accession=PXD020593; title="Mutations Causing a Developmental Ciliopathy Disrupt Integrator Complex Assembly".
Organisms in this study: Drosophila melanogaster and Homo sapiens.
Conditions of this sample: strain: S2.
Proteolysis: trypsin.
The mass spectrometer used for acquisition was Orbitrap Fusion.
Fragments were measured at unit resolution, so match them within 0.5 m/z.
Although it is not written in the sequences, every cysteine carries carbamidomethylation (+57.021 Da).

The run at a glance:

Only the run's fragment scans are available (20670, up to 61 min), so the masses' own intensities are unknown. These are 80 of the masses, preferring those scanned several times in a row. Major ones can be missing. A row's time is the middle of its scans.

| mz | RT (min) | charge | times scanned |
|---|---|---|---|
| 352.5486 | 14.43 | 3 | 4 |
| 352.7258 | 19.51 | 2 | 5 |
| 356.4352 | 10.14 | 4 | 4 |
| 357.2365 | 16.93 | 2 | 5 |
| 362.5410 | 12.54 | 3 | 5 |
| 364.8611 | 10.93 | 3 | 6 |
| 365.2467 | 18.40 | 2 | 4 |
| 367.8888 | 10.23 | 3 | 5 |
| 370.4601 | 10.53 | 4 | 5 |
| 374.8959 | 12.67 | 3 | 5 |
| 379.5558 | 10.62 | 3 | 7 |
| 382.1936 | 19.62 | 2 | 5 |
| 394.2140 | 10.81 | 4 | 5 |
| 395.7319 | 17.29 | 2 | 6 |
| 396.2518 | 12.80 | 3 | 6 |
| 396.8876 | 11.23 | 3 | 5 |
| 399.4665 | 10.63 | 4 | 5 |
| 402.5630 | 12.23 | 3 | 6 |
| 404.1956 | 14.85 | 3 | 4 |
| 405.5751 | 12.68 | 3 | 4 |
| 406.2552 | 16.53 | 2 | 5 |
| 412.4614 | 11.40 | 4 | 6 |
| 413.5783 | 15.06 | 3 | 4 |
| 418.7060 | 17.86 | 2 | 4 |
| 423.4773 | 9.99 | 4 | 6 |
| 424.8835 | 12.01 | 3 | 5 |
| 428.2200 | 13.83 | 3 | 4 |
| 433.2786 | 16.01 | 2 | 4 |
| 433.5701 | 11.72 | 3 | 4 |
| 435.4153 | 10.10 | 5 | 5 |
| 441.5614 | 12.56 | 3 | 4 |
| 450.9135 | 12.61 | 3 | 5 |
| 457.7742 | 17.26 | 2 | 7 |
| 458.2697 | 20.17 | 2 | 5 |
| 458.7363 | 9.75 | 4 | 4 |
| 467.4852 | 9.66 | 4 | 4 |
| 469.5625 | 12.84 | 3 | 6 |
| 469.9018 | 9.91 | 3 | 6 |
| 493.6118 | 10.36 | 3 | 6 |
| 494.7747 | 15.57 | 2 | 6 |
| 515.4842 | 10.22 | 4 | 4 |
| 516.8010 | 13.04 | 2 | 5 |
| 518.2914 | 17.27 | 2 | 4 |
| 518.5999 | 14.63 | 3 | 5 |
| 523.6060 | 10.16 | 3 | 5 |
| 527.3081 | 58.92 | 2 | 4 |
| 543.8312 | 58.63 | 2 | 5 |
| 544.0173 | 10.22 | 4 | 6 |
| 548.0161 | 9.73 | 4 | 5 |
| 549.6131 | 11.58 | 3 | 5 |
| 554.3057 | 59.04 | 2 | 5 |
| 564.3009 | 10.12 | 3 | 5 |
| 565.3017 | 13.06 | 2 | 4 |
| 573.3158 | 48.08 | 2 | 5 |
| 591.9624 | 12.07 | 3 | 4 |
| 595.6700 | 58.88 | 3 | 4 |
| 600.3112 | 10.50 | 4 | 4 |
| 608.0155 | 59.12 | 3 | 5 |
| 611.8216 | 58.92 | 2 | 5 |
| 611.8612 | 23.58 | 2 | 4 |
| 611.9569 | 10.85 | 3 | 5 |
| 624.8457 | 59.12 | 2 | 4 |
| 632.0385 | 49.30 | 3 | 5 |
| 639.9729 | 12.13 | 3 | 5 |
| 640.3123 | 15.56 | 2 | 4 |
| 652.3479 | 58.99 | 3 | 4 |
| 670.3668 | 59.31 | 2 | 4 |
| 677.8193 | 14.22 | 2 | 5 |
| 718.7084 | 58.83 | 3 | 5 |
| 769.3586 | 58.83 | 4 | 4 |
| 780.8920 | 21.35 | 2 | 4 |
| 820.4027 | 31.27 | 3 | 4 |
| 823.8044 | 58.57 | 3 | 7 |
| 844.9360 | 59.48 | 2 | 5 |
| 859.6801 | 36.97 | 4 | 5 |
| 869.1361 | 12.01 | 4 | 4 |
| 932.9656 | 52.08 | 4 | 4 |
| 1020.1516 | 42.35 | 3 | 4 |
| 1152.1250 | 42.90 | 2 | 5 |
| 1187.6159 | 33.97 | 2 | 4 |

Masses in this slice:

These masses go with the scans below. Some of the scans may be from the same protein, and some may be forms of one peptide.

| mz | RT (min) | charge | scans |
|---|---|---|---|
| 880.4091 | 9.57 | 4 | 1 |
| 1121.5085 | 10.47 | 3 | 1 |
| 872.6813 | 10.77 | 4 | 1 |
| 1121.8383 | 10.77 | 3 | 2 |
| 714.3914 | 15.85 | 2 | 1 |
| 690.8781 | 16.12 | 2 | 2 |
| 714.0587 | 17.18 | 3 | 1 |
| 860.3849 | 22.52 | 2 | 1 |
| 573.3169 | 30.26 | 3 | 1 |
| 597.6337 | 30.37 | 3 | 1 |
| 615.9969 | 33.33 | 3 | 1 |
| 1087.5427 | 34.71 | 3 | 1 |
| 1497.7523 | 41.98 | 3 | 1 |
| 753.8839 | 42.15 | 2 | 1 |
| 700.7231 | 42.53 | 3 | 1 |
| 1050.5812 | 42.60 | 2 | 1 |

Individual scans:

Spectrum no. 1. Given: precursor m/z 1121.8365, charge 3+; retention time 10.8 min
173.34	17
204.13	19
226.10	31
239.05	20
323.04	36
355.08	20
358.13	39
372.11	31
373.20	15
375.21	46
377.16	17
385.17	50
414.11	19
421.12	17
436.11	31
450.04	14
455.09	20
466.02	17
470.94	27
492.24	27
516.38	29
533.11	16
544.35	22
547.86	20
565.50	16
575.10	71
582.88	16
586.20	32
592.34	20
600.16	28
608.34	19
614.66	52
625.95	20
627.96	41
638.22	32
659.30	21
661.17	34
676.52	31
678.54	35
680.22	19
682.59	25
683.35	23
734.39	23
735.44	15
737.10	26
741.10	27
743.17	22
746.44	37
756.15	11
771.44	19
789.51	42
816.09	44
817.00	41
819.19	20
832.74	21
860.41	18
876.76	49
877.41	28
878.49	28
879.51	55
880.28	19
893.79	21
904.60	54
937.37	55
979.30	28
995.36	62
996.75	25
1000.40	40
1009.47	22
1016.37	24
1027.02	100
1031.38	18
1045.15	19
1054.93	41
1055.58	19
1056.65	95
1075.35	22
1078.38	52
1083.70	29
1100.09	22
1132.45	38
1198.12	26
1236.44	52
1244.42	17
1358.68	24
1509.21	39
Match: LAGDQTEEQKQQQGSAGGN(+0.98)AAGSAAEGSGSGNASNK
Estimated probability: 0.55
Lower-ranked matches: LAGDQTEEQKQQQ(+0.98)GSAGGNAAGSAAEGSGSGNASNK - 0.10; LAGDQTEEQKQQ(+0.98)QGSAGGNAAGSAAEGSGSGNASNK - 0.05; LAGDQTEEQKQ(+0.98)QQGSAGGNAAGSAAEGSGSGNASNK - 0.05; other - 0.25
Peak identities, taking the likeliest candidate: y5 = 533.11, b6 = 586.20, b11^2 = 614.66, y7-H2O = 659.30, y8 = 734.39, b13^2 = 743.17, b14^2 = 771.44, y20^2 = 832.74, y10-H2O = 860.41, b20^2 = 1000.40, b22-H2O^2 = 1055.58, y12 = 1078.38, y26^2 = 1132.45, y14 = 1236.44

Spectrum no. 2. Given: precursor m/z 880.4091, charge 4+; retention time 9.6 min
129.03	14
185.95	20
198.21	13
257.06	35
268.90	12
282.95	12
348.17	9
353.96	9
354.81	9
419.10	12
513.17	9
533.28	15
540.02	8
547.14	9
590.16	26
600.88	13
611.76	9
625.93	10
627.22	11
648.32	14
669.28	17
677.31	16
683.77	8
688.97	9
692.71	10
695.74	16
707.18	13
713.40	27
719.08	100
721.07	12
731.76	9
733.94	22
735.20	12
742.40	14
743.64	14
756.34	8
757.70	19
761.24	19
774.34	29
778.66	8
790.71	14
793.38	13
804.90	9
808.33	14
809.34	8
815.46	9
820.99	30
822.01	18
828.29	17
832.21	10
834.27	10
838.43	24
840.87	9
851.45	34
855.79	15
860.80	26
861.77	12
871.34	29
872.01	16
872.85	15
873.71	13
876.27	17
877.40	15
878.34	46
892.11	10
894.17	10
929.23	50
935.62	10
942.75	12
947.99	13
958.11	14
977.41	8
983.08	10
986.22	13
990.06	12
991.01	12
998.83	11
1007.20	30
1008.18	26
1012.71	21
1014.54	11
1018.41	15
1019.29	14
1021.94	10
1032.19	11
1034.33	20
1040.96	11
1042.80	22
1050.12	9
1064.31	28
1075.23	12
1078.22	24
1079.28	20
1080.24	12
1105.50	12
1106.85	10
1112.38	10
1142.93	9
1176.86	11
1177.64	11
Match: RLAGDQTEEQKQQQGSAGGNAAGSAAEGSGSGNASNK
Estimated probability: 0.99
Peak identities: b5^2 = 257.06, y3 = 348.17, y4 = 419.10, b5 = 513.17, y6 = 590.16, y7 = 677.31, b12^2 = 692.71, b21^3 = 719.08, y8 = 733.94, y9 or b14^2 = 820.99, y20^2 = 832.21, b8 = 871.34, y10 = 878.34, b29^3 = 929.23, y11 = 1007.20, y12 = 1078.22, y12 isotope = 1079.28

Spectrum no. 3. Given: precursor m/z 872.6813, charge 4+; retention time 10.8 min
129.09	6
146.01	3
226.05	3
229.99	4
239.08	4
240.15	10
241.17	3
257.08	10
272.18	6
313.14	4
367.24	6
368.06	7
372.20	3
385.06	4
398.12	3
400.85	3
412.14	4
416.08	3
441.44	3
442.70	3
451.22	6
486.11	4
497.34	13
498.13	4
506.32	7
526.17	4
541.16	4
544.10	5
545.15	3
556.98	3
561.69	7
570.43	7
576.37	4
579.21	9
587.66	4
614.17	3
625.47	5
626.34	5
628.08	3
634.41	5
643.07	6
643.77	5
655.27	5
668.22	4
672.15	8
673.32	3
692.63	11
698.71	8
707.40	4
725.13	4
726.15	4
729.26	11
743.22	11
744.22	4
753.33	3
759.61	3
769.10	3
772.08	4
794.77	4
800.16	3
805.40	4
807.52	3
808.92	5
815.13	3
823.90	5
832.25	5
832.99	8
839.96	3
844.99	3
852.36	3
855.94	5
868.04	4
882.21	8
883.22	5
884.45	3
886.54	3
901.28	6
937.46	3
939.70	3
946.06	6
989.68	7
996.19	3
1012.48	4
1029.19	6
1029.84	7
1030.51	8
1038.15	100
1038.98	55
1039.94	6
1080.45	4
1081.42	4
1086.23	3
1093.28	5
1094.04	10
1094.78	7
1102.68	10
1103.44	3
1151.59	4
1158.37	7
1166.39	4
Match: none found

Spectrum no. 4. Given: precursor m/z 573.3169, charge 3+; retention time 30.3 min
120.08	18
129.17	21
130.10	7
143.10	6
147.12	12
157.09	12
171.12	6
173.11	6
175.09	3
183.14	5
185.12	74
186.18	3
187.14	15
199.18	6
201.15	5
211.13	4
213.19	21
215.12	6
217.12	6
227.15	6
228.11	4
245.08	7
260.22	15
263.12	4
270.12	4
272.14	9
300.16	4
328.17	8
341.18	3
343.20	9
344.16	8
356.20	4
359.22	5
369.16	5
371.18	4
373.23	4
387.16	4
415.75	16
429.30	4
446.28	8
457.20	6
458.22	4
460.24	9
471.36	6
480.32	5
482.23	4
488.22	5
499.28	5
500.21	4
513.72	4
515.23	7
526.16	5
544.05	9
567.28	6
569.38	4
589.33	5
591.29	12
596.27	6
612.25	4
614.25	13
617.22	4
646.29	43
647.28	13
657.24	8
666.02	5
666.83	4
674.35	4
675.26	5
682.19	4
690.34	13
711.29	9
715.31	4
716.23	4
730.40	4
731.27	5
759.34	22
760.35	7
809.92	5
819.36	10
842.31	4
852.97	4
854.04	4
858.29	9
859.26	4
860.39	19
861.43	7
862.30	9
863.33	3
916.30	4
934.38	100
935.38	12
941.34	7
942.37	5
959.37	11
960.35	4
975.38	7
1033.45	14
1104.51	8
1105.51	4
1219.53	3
Match: VGDVKDPFTIAESVLK
Estimated probability: 0.99
Peak identities: imm(F) = 120.08, y1 = 147.12, b2 = 157.09, y2 = 260.22, b3 = 272.14, y3-H2O = 341.18, y3 = 359.22, b4 = 371.18, y4 = 446.28, b9^2 = 480.32, b5 = 499.28, b6-H2O = 596.27, b6 = 614.25, y6 = 646.29, y6 isotope = 647.28, y12^2 = 674.35, b7 = 711.29, y7 = 759.34, y7 isotope = 760.35, y15^2 = 809.92, b8 = 858.29, b8 isotope = 859.26, y8 = 860.39, y8 isotope = 861.43, b9 = 959.37, b9 isotope = 960.35, y10 = 1104.51, y10 isotope = 1105.51, y11 = 1219.53

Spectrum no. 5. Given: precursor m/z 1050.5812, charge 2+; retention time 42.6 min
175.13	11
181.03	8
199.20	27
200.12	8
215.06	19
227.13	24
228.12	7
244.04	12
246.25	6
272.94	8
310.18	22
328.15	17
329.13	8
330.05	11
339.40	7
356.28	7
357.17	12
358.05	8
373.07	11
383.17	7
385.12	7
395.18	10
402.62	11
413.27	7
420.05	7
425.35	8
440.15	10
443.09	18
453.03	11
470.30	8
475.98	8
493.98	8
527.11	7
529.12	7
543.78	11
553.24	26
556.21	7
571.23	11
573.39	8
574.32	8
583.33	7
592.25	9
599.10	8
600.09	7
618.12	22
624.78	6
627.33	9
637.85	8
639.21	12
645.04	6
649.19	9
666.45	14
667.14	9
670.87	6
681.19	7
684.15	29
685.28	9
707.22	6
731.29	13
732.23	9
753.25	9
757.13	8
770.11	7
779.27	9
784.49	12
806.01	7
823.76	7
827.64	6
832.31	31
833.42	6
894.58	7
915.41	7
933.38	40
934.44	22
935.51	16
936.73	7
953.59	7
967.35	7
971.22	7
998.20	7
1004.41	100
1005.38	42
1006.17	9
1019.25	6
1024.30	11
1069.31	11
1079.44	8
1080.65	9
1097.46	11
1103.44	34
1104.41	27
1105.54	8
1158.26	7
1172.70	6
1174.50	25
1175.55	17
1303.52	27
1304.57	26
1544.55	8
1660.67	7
Match: ILTLDQIEAVATTLSENLR
Estimated probability: 0.99
Peak identities: y1 = 175.13, a2 = 199.20, b2 = 227.13, b3-H2O = 310.18, b3 = 328.15, y3-NH3 = 385.12, a4 = 413.27, b5 = 556.21, y5 = 618.12, b6 = 684.15, b6 isotope = 685.28, y6 = 731.29, b7-H2O = 779.27, y7 = 832.31, y7 isotope = 833.42, y8-H2O = 915.41, y8 = 933.38, y8 isotope = 934.44, y9 = 1004.41, y9 isotope = 1005.38, b10-NH3 = 1079.44, y10 = 1103.44, y10 isotope = 1104.41, y11 = 1174.50, y11 isotope = 1175.55, y12 = 1303.52, y12 isotope = 1304.57, y14 = 1544.55

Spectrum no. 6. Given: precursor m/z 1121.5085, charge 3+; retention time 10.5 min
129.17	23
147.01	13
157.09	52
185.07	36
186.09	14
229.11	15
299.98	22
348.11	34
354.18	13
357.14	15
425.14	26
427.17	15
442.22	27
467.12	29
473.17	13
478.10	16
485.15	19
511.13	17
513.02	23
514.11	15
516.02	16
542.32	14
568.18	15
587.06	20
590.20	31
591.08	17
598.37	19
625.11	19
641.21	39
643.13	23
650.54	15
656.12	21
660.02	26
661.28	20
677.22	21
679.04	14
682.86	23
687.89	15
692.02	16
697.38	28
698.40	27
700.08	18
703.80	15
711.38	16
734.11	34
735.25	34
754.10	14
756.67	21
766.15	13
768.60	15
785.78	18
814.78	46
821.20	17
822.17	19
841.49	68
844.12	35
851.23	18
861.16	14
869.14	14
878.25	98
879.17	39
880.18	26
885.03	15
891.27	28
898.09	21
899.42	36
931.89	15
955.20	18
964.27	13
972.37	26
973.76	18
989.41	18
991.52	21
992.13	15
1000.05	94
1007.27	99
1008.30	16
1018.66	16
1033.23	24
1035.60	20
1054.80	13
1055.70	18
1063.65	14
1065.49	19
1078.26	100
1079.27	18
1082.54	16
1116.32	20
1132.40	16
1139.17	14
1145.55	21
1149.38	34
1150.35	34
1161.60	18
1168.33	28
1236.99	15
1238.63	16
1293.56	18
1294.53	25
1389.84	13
Against scan 2, the neutral mass is about 156.10 Da lighter. Recurring here: that scan's y3, y6, y7, y8, y10, y11 and y12. Moved by the same mass: scan 2's b5 to 357.14 (b4 here).
Match: LAGDQTEEQKQQQGSAGGNAAGSAAEGSGSGNASNK
Estimated probability: 0.99
Peak identities: y1 = 147.01, a2 = 157.09, b2 = 185.07, y3 = 348.11, b4 = 357.14, b5-H2O = 467.12, b5 = 485.15, b6-H2O = 568.18, y6 = 590.20, y7 = 677.22, y16^2 = 682.86, y8 = 734.11, b15^2 = 814.78, y9 = 821.20, b8 = 844.12, y10 = 878.25, y10 isotope = 879.17, b19^2 = 964.27, b9 = 972.37, b20^2 = 1000.05, y11 = 1007.27, y11 isotope = 1008.30, b21^2 = 1035.60, y12 = 1078.26, y12 isotope = 1079.27, y13-NH3 or y26^2 = 1132.40, y13 = 1149.38, y15 = 1293.56

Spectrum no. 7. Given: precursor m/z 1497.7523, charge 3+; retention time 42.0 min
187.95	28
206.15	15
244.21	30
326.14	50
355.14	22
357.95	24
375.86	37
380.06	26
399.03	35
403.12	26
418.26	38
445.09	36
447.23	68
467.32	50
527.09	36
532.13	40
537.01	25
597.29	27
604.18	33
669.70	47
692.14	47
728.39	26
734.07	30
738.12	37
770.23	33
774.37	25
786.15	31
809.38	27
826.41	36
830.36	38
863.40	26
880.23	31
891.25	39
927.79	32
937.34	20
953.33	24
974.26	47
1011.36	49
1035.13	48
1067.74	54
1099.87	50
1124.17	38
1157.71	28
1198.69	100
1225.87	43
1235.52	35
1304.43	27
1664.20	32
Match: no confident match

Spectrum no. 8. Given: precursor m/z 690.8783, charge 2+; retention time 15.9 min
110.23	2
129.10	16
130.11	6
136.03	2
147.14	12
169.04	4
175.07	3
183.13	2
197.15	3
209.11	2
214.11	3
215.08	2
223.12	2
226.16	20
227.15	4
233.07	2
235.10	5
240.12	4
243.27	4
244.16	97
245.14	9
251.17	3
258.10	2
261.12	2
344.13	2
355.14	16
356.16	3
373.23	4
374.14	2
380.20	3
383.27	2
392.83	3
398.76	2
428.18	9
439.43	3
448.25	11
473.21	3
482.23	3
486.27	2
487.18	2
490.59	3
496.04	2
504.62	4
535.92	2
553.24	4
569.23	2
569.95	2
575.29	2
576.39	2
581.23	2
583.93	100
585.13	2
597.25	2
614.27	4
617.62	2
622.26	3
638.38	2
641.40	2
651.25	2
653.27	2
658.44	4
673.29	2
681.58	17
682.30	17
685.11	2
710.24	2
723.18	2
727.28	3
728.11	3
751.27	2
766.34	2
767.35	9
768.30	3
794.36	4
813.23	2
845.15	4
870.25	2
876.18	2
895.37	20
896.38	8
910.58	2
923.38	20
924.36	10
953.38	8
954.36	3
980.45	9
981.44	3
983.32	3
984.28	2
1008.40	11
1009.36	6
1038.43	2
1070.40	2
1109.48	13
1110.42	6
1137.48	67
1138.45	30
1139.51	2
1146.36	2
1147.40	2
Match: VN(+0.98)GRPLEQIEPK
Estimated probability: 0.90
Peak identities: y1-H2O = 129.10, y1 = 147.14, b2-H2O = 197.15, y2-H2O = 226.16, y2 = 244.16, y3-H2O = 355.14, y3 = 373.23, b4 = 428.18, b8^2 = 448.25, y4 = 486.27, y10^2 = 583.93, y5 = 614.27, b6 = 638.38, precursor-H2O^2 = 681.58, b7 = 767.35, b7 isotope = 768.30, b8 = 895.37, b8 isotope = 896.38, y8 = 953.38, y8 isotope = 954.36, a9 = 980.45, b9 = 1008.40, b9 isotope = 1009.36, y9 = 1109.48, y9 isotope = 1110.42, b10 = 1137.48, b10 isotope = 1138.45

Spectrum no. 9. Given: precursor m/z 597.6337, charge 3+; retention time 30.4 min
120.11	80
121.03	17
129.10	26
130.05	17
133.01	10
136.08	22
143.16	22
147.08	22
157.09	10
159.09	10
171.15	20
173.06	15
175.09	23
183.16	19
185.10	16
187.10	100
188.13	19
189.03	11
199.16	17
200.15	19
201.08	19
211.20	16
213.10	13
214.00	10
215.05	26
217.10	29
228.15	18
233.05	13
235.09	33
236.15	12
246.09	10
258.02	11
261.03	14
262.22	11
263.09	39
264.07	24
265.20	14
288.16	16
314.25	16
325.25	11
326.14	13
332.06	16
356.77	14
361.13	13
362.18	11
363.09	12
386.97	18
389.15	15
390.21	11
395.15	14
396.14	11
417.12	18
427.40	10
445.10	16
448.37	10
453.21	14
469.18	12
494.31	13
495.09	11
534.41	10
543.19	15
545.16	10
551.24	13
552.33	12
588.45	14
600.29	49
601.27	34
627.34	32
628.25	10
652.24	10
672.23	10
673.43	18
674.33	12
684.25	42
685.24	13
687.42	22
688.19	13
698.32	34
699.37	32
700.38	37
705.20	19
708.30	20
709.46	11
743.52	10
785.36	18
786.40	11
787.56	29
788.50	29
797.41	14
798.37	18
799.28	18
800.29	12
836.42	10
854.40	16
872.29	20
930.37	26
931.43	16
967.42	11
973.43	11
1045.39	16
Match: TDDIMEITSTGPLEIR
Estimated probability: 0.99
Peak identities: y1 = 175.09, b2 = 217.10, y2 = 288.16, b3 = 332.06, y3 = 417.12, b4 = 445.10, y5 = 627.34, y5 isotope = 628.25, y6 = 684.25, y6 isotope = 685.24, b6 = 705.20, y7 = 785.36, y7 isotope = 786.40, y9 = 973.43

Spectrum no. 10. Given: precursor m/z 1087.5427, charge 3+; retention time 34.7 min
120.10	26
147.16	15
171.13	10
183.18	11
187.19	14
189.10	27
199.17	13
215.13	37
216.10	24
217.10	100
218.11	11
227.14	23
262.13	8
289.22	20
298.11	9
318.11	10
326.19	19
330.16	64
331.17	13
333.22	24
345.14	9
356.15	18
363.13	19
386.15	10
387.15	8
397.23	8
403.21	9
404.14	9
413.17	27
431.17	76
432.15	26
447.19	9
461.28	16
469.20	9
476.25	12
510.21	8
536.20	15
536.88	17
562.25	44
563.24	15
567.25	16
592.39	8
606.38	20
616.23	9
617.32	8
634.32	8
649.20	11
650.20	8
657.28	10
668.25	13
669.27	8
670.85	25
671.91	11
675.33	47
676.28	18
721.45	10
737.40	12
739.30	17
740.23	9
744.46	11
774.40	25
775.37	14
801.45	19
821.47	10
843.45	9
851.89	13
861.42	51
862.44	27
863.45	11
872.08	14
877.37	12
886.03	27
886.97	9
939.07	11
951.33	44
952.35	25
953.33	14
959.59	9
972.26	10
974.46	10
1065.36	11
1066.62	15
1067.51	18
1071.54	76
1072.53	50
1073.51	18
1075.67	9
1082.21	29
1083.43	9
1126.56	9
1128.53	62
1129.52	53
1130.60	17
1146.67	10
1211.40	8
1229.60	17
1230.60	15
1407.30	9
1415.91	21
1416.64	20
Match: SELTPEELARQEEEEFNTGPLSVLTQSVK
Estimated probability: 0.99
Peak identities: imm(F) = 120.10, y1 = 147.16, a2 = 189.10, b2 = 217.10, b3 = 330.16, y3 = 333.22, b4-H2O = 413.17, b4 = 431.17, b4 isotope = 432.15, y4 = 461.28, b5-H2O = 510.21, y5 = 562.25, y5 isotope = 563.24, b6 = 657.28, y6 = 675.33, y6 isotope = 676.28, y7 = 774.40, y7 isotope = 775.37, b14^2 = 821.47, y8-H2O = 843.45, y8 = 861.42, y8 isotope = 862.44, b15^2 = 886.03, b16^2 = 959.59, y9 = 974.46, y10 = 1071.54, y10 isotope = 1072.53, b10 = 1126.56, y11 = 1128.53, y11 isotope = 1129.52, y12 = 1229.60, y12 isotope = 1230.60, y25^2 = 1415.91

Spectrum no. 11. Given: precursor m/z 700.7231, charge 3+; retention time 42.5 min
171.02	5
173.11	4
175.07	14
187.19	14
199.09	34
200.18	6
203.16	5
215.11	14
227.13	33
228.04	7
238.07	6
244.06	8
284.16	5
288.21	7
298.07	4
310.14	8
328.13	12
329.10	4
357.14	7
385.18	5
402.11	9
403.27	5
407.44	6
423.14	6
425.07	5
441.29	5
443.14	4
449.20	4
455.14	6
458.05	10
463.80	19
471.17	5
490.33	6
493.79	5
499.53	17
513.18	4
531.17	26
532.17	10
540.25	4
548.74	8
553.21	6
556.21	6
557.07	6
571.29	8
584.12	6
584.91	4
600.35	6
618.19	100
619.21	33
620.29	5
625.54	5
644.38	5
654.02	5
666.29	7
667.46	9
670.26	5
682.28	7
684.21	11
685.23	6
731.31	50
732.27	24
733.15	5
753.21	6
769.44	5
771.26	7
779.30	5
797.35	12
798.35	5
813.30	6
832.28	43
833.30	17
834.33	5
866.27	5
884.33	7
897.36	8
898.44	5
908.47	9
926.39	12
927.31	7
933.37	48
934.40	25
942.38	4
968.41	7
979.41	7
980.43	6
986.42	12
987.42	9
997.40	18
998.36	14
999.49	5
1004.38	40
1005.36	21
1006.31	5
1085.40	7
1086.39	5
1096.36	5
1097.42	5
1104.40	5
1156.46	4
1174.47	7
Same neutral mass as scan 5, at another charge and at about the same time. The peaks in common include scan 5's b6, y1, y5, y6, y7, y8, y9 and y11.
Match: ILTLDQIEAVATTLSENLR
Estimated probability: 0.99
Peak identities: y1 = 175.07, a2 = 199.09, b2 = 227.13, y2 = 288.21, b3-H2O = 310.14, b3 = 328.13, y3 = 402.11, b4-H2O = 423.14, b4 = 441.29, b8^2 = 463.80, b9^2 = 499.53, y4-H2O = 513.18, y4 = 531.17, y4 isotope = 532.17, b10^2 = 548.74, b5 = 556.21, y5 = 618.19, y5 isotope = 619.21, b6-H2O = 666.29, b6 = 684.21, y6 = 731.31, y6 isotope = 732.27, b7-H2O = 779.30, b7 = 797.35, b7 isotope = 798.35, y7 = 832.28, y7 isotope = 833.30, b8-H2O = 908.47, b8 = 926.39, b8 isotope = 927.31, y8 = 933.37, y8 isotope = 934.40, b9-H2O = 979.41, y9-H2O = 986.42, y9-H2O isotope = 987.42, b9 = 997.40, b9 isotope = 998.36, y9 = 1004.38, y9 isotope = 1005.36, y11 = 1174.47

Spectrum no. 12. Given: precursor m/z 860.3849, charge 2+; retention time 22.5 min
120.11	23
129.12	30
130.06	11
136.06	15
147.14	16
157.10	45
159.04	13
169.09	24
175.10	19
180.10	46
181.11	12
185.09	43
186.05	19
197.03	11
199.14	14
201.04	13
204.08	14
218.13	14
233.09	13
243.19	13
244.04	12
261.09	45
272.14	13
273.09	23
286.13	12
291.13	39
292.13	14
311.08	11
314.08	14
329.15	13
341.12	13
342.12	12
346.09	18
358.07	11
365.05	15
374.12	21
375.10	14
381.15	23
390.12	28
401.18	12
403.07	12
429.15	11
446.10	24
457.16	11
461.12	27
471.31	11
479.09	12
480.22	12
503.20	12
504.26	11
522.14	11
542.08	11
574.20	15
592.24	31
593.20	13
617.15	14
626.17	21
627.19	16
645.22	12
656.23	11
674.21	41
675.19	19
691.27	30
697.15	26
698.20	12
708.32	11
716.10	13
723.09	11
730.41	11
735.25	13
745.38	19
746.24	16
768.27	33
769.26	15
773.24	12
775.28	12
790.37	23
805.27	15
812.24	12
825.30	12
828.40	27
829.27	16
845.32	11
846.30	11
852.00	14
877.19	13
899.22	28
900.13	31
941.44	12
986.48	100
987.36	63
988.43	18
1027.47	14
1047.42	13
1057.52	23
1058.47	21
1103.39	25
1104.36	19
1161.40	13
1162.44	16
Match: ALSGQCGFMAANMYAK
Estimated probability: 0.99
Peak identities: imm(F) = 120.11, imm(Y) = 136.06, y1 = 147.14, a2 = 157.10, b2 = 185.09, y2-NH3 = 201.04, y2 = 218.13, b3 = 272.14, b4-H2O = 311.08, b4 = 329.15, y3 = 381.15, a5 = 429.15, b5 = 457.16, b6 = 617.15, y5 = 626.17, b7-H2O = 656.23, b7 = 674.21, b7 isotope = 675.19, y6 = 697.15, y6 isotope = 698.20, y7 = 768.27, y7 isotope = 769.26, y8 = 899.22, y10 = 1103.39, y10 isotope = 1104.36

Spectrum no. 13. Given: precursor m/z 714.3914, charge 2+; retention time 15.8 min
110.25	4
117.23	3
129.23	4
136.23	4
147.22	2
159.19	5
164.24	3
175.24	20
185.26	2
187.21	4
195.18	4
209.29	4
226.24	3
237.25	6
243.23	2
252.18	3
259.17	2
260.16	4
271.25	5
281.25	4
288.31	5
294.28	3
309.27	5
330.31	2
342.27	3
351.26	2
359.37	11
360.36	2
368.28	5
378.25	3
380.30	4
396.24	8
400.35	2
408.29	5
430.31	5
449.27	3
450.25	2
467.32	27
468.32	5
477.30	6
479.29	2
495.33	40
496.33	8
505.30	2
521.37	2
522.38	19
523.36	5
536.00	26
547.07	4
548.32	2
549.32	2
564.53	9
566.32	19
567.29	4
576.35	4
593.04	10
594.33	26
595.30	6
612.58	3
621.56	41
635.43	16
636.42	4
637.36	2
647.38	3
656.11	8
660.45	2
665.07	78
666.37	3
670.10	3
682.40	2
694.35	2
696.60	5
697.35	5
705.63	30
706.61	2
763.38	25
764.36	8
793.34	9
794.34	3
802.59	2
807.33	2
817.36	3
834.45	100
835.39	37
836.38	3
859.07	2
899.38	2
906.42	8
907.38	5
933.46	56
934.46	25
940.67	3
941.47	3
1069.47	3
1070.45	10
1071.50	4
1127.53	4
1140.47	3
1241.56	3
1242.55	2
Match: VSGGGHVAQIYAIR
Estimated probability: 0.99
Peak identities: a2 = 159.19, y1 = 175.24, b2 = 187.21, b3-H2O = 226.24, y2-NH3 = 271.25, y2 = 288.31, y3-NH3 = 342.27, y3 = 359.37, y3 isotope = 360.36, a6 or y8^2 = 467.32, b6-H2O = 477.30, b6 = 495.33, b6 isotope = 496.33, y4-NH3 = 505.30, y4 = 522.38, y4 isotope = 523.36, y9^2 = 536.00, y10^2 = 564.53, a7 = 566.32, b7-H2O = 576.35, y11^2 = 593.04, b7 = 594.33, b7 isotope = 595.30, y12^2 = 621.56, y5 = 635.43, y5 isotope = 636.42, b8-H2O = 647.38, y13^2 = 665.07, precursor-H2O^2 = 705.63, y6 = 763.38, y6 isotope = 764.36, b9 = 793.34, b9 isotope = 794.34, y7 = 834.45, y7 isotope = 835.39, b10 = 906.42, b10 isotope = 907.38, y8 = 933.46, y8 isotope = 934.46, b11 = 1069.47, y9 = 1070.45, y9 isotope = 1071.50, y10 = 1127.53, b12 = 1140.47

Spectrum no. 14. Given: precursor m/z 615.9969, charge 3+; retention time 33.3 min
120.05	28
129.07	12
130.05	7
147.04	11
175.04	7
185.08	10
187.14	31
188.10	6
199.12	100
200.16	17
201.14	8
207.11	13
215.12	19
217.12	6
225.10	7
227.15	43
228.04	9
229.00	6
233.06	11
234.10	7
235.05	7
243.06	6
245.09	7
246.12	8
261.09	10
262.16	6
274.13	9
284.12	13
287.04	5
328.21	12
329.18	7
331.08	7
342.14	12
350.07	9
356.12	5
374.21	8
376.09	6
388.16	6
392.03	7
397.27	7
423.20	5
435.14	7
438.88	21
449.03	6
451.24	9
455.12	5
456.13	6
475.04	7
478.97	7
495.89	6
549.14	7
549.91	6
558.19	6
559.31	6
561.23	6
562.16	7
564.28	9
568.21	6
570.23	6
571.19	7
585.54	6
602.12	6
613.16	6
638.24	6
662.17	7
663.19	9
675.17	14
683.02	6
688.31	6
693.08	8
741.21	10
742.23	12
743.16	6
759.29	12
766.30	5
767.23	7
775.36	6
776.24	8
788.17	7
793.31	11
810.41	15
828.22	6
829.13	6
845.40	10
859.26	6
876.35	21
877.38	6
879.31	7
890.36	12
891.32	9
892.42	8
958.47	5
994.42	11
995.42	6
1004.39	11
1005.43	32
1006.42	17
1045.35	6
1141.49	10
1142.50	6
Match: LLSFDEFDLQQILHK
Estimated probability: 0.99
Peak identities: imm(F) = 120.05, y1-H2O = 129.07, y1 = 147.04, a2 = 199.12, b2 = 227.15, y2 = 284.12, y3 = 397.27, b5-H2O = 558.19, y5 = 638.24, y6 = 766.30, y13^2 = 810.41, y8 = 994.42, y8 isotope = 995.42, y9 = 1141.49, y9 isotope = 1142.50

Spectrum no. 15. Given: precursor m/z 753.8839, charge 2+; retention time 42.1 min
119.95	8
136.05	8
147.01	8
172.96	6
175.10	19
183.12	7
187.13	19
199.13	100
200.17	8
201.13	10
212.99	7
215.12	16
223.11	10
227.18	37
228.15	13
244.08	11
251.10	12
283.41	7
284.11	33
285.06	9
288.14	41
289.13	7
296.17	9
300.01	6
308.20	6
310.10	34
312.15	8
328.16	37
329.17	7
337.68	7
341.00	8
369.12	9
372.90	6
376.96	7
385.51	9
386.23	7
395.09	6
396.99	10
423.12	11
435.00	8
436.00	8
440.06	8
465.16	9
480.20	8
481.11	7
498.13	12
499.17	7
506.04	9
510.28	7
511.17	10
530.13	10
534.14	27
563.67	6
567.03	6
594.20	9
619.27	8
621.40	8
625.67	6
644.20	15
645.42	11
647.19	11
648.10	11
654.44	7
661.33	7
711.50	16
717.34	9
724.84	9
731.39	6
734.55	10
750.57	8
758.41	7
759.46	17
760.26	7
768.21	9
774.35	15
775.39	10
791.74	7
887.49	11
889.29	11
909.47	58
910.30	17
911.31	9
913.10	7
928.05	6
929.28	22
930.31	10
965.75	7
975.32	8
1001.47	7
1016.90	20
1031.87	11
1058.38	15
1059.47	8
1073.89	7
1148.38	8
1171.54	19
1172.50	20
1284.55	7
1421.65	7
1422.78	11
Match: DGADFNLLMELLR
Estimated probability: 0.90
Peak identities: imm(F) = 119.95, b2 = 172.96, y1 = 175.10, b3 = 244.08, y2 = 288.14, b4-H2O = 341.00, b5 = 506.04, y4 = 530.13, y5-NH3 = 644.20, y5 = 661.33, y6 = 774.35, y6 isotope = 775.39, y7 = 887.49, y8 = 1001.47

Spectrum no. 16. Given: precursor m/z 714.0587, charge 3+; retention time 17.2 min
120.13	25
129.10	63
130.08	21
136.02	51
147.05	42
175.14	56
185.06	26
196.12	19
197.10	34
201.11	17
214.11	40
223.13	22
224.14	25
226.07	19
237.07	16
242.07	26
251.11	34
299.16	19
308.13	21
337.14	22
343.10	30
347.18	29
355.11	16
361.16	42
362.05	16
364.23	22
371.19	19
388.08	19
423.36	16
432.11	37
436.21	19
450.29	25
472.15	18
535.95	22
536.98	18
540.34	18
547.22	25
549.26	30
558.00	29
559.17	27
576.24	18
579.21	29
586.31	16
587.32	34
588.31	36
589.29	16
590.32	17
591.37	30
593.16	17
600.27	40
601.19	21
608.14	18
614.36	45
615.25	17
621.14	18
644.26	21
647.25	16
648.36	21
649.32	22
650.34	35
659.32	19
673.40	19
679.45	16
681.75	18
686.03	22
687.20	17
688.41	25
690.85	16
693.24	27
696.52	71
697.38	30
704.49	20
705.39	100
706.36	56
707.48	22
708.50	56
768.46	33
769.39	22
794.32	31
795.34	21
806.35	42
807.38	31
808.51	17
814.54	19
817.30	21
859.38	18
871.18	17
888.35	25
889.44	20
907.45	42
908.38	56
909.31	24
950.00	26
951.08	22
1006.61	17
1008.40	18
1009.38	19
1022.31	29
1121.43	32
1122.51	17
Match: QIILHPQSNTTTTGTTVTVK
Estimated probability: 0.99
Peak identities: y1-H2O = 129.10, y1 = 147.05, a2 = 214.11, b2 = 242.07, b3-H2O = 337.14, y3 = 347.18, b3 = 355.11, y5 = 547.22, b5-H2O = 587.32, y6 = 648.36, y7 = 705.39, y7 isotope = 706.36, y15^2 = 768.46, y8 = 806.35, y9 = 907.45, y18^2 = 950.00, y19^2 = 1006.61, y10 = 1008.40

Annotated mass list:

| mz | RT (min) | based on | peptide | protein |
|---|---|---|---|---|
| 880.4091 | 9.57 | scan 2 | RLAGDQTEEQKQQQGSAGGNAAGSAAEGSGSGNASNK | betaCOP |
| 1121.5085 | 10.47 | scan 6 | LAGDQTEEQKQQQGSAGGNAAGSAAEGSGSGNASNK | betaCOP |
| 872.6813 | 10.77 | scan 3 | unassigned | - |
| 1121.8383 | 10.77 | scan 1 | LAGDQTEEQKQQQGSAGGN(+0.98)AAGSAAEGSGSGNASNK (uncertain) | betaCOP, if the peptide is right |
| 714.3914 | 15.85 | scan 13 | VSGGGHVAQIYAIR | RpS16 |
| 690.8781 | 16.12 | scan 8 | VN(+0.98)GRPLEQIEPK | RpS16 |
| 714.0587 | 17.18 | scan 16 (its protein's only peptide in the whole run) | QIILHPQSNTTTTGTTVTVK | Uncharacterized protein, isoform E (Q8IPA8) (rests on one peptide) |
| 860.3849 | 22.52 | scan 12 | ALSGQCGFMAANMYAK | betaCOP |
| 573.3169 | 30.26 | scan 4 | VGDVKDPFTIAESVLK | Ns1 |
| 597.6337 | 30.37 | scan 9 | TDDIMEITSTGPLEIR | Ns1 |
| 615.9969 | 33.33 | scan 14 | LLSFDEFDLQQILHK | Hel89B |
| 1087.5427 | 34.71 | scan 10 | SELTPEELARQEEEEFNTGPLSVLTQSVK | SmD2 |
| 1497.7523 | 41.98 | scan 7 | unassigned | - |
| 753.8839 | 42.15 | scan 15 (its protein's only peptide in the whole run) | DGADFNLLMELLR | Hr39 (rests on one peptide) |
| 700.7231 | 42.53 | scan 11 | ILTLDQIEAVATTLSENLR | Hel89B |
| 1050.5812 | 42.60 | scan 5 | ILTLDQIEAVATTLSENLR | Hel89B |

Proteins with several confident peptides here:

- Scans 2, 6 and 12: 3 peptides of Coatomer subunit beta (betaCOP, P45437). These scans cover residues 491-527 and 893-908 of its 964 residues. Scan 1 may belong here too.
- Scans 4 and 9: 2 peptides of Guanine nucleotide-binding protein-like 3 homolog (Ns1, Q8MT06). These scans cover residues 341-356 and 462-477 of its 581 residues.
- Scans 5, 11 and 14: 2 peptides of 89B helicase (Hel89B, Q71V44). These scans cover residues 118-132 and 879-897 of its 1924 residues.
- Scans 8 and 13: 2 peptides of Small ribosomal subunit protein uS9 (RpS16, Q9W237). These scans cover residues 36-47 and 74-87 of its 148 residues.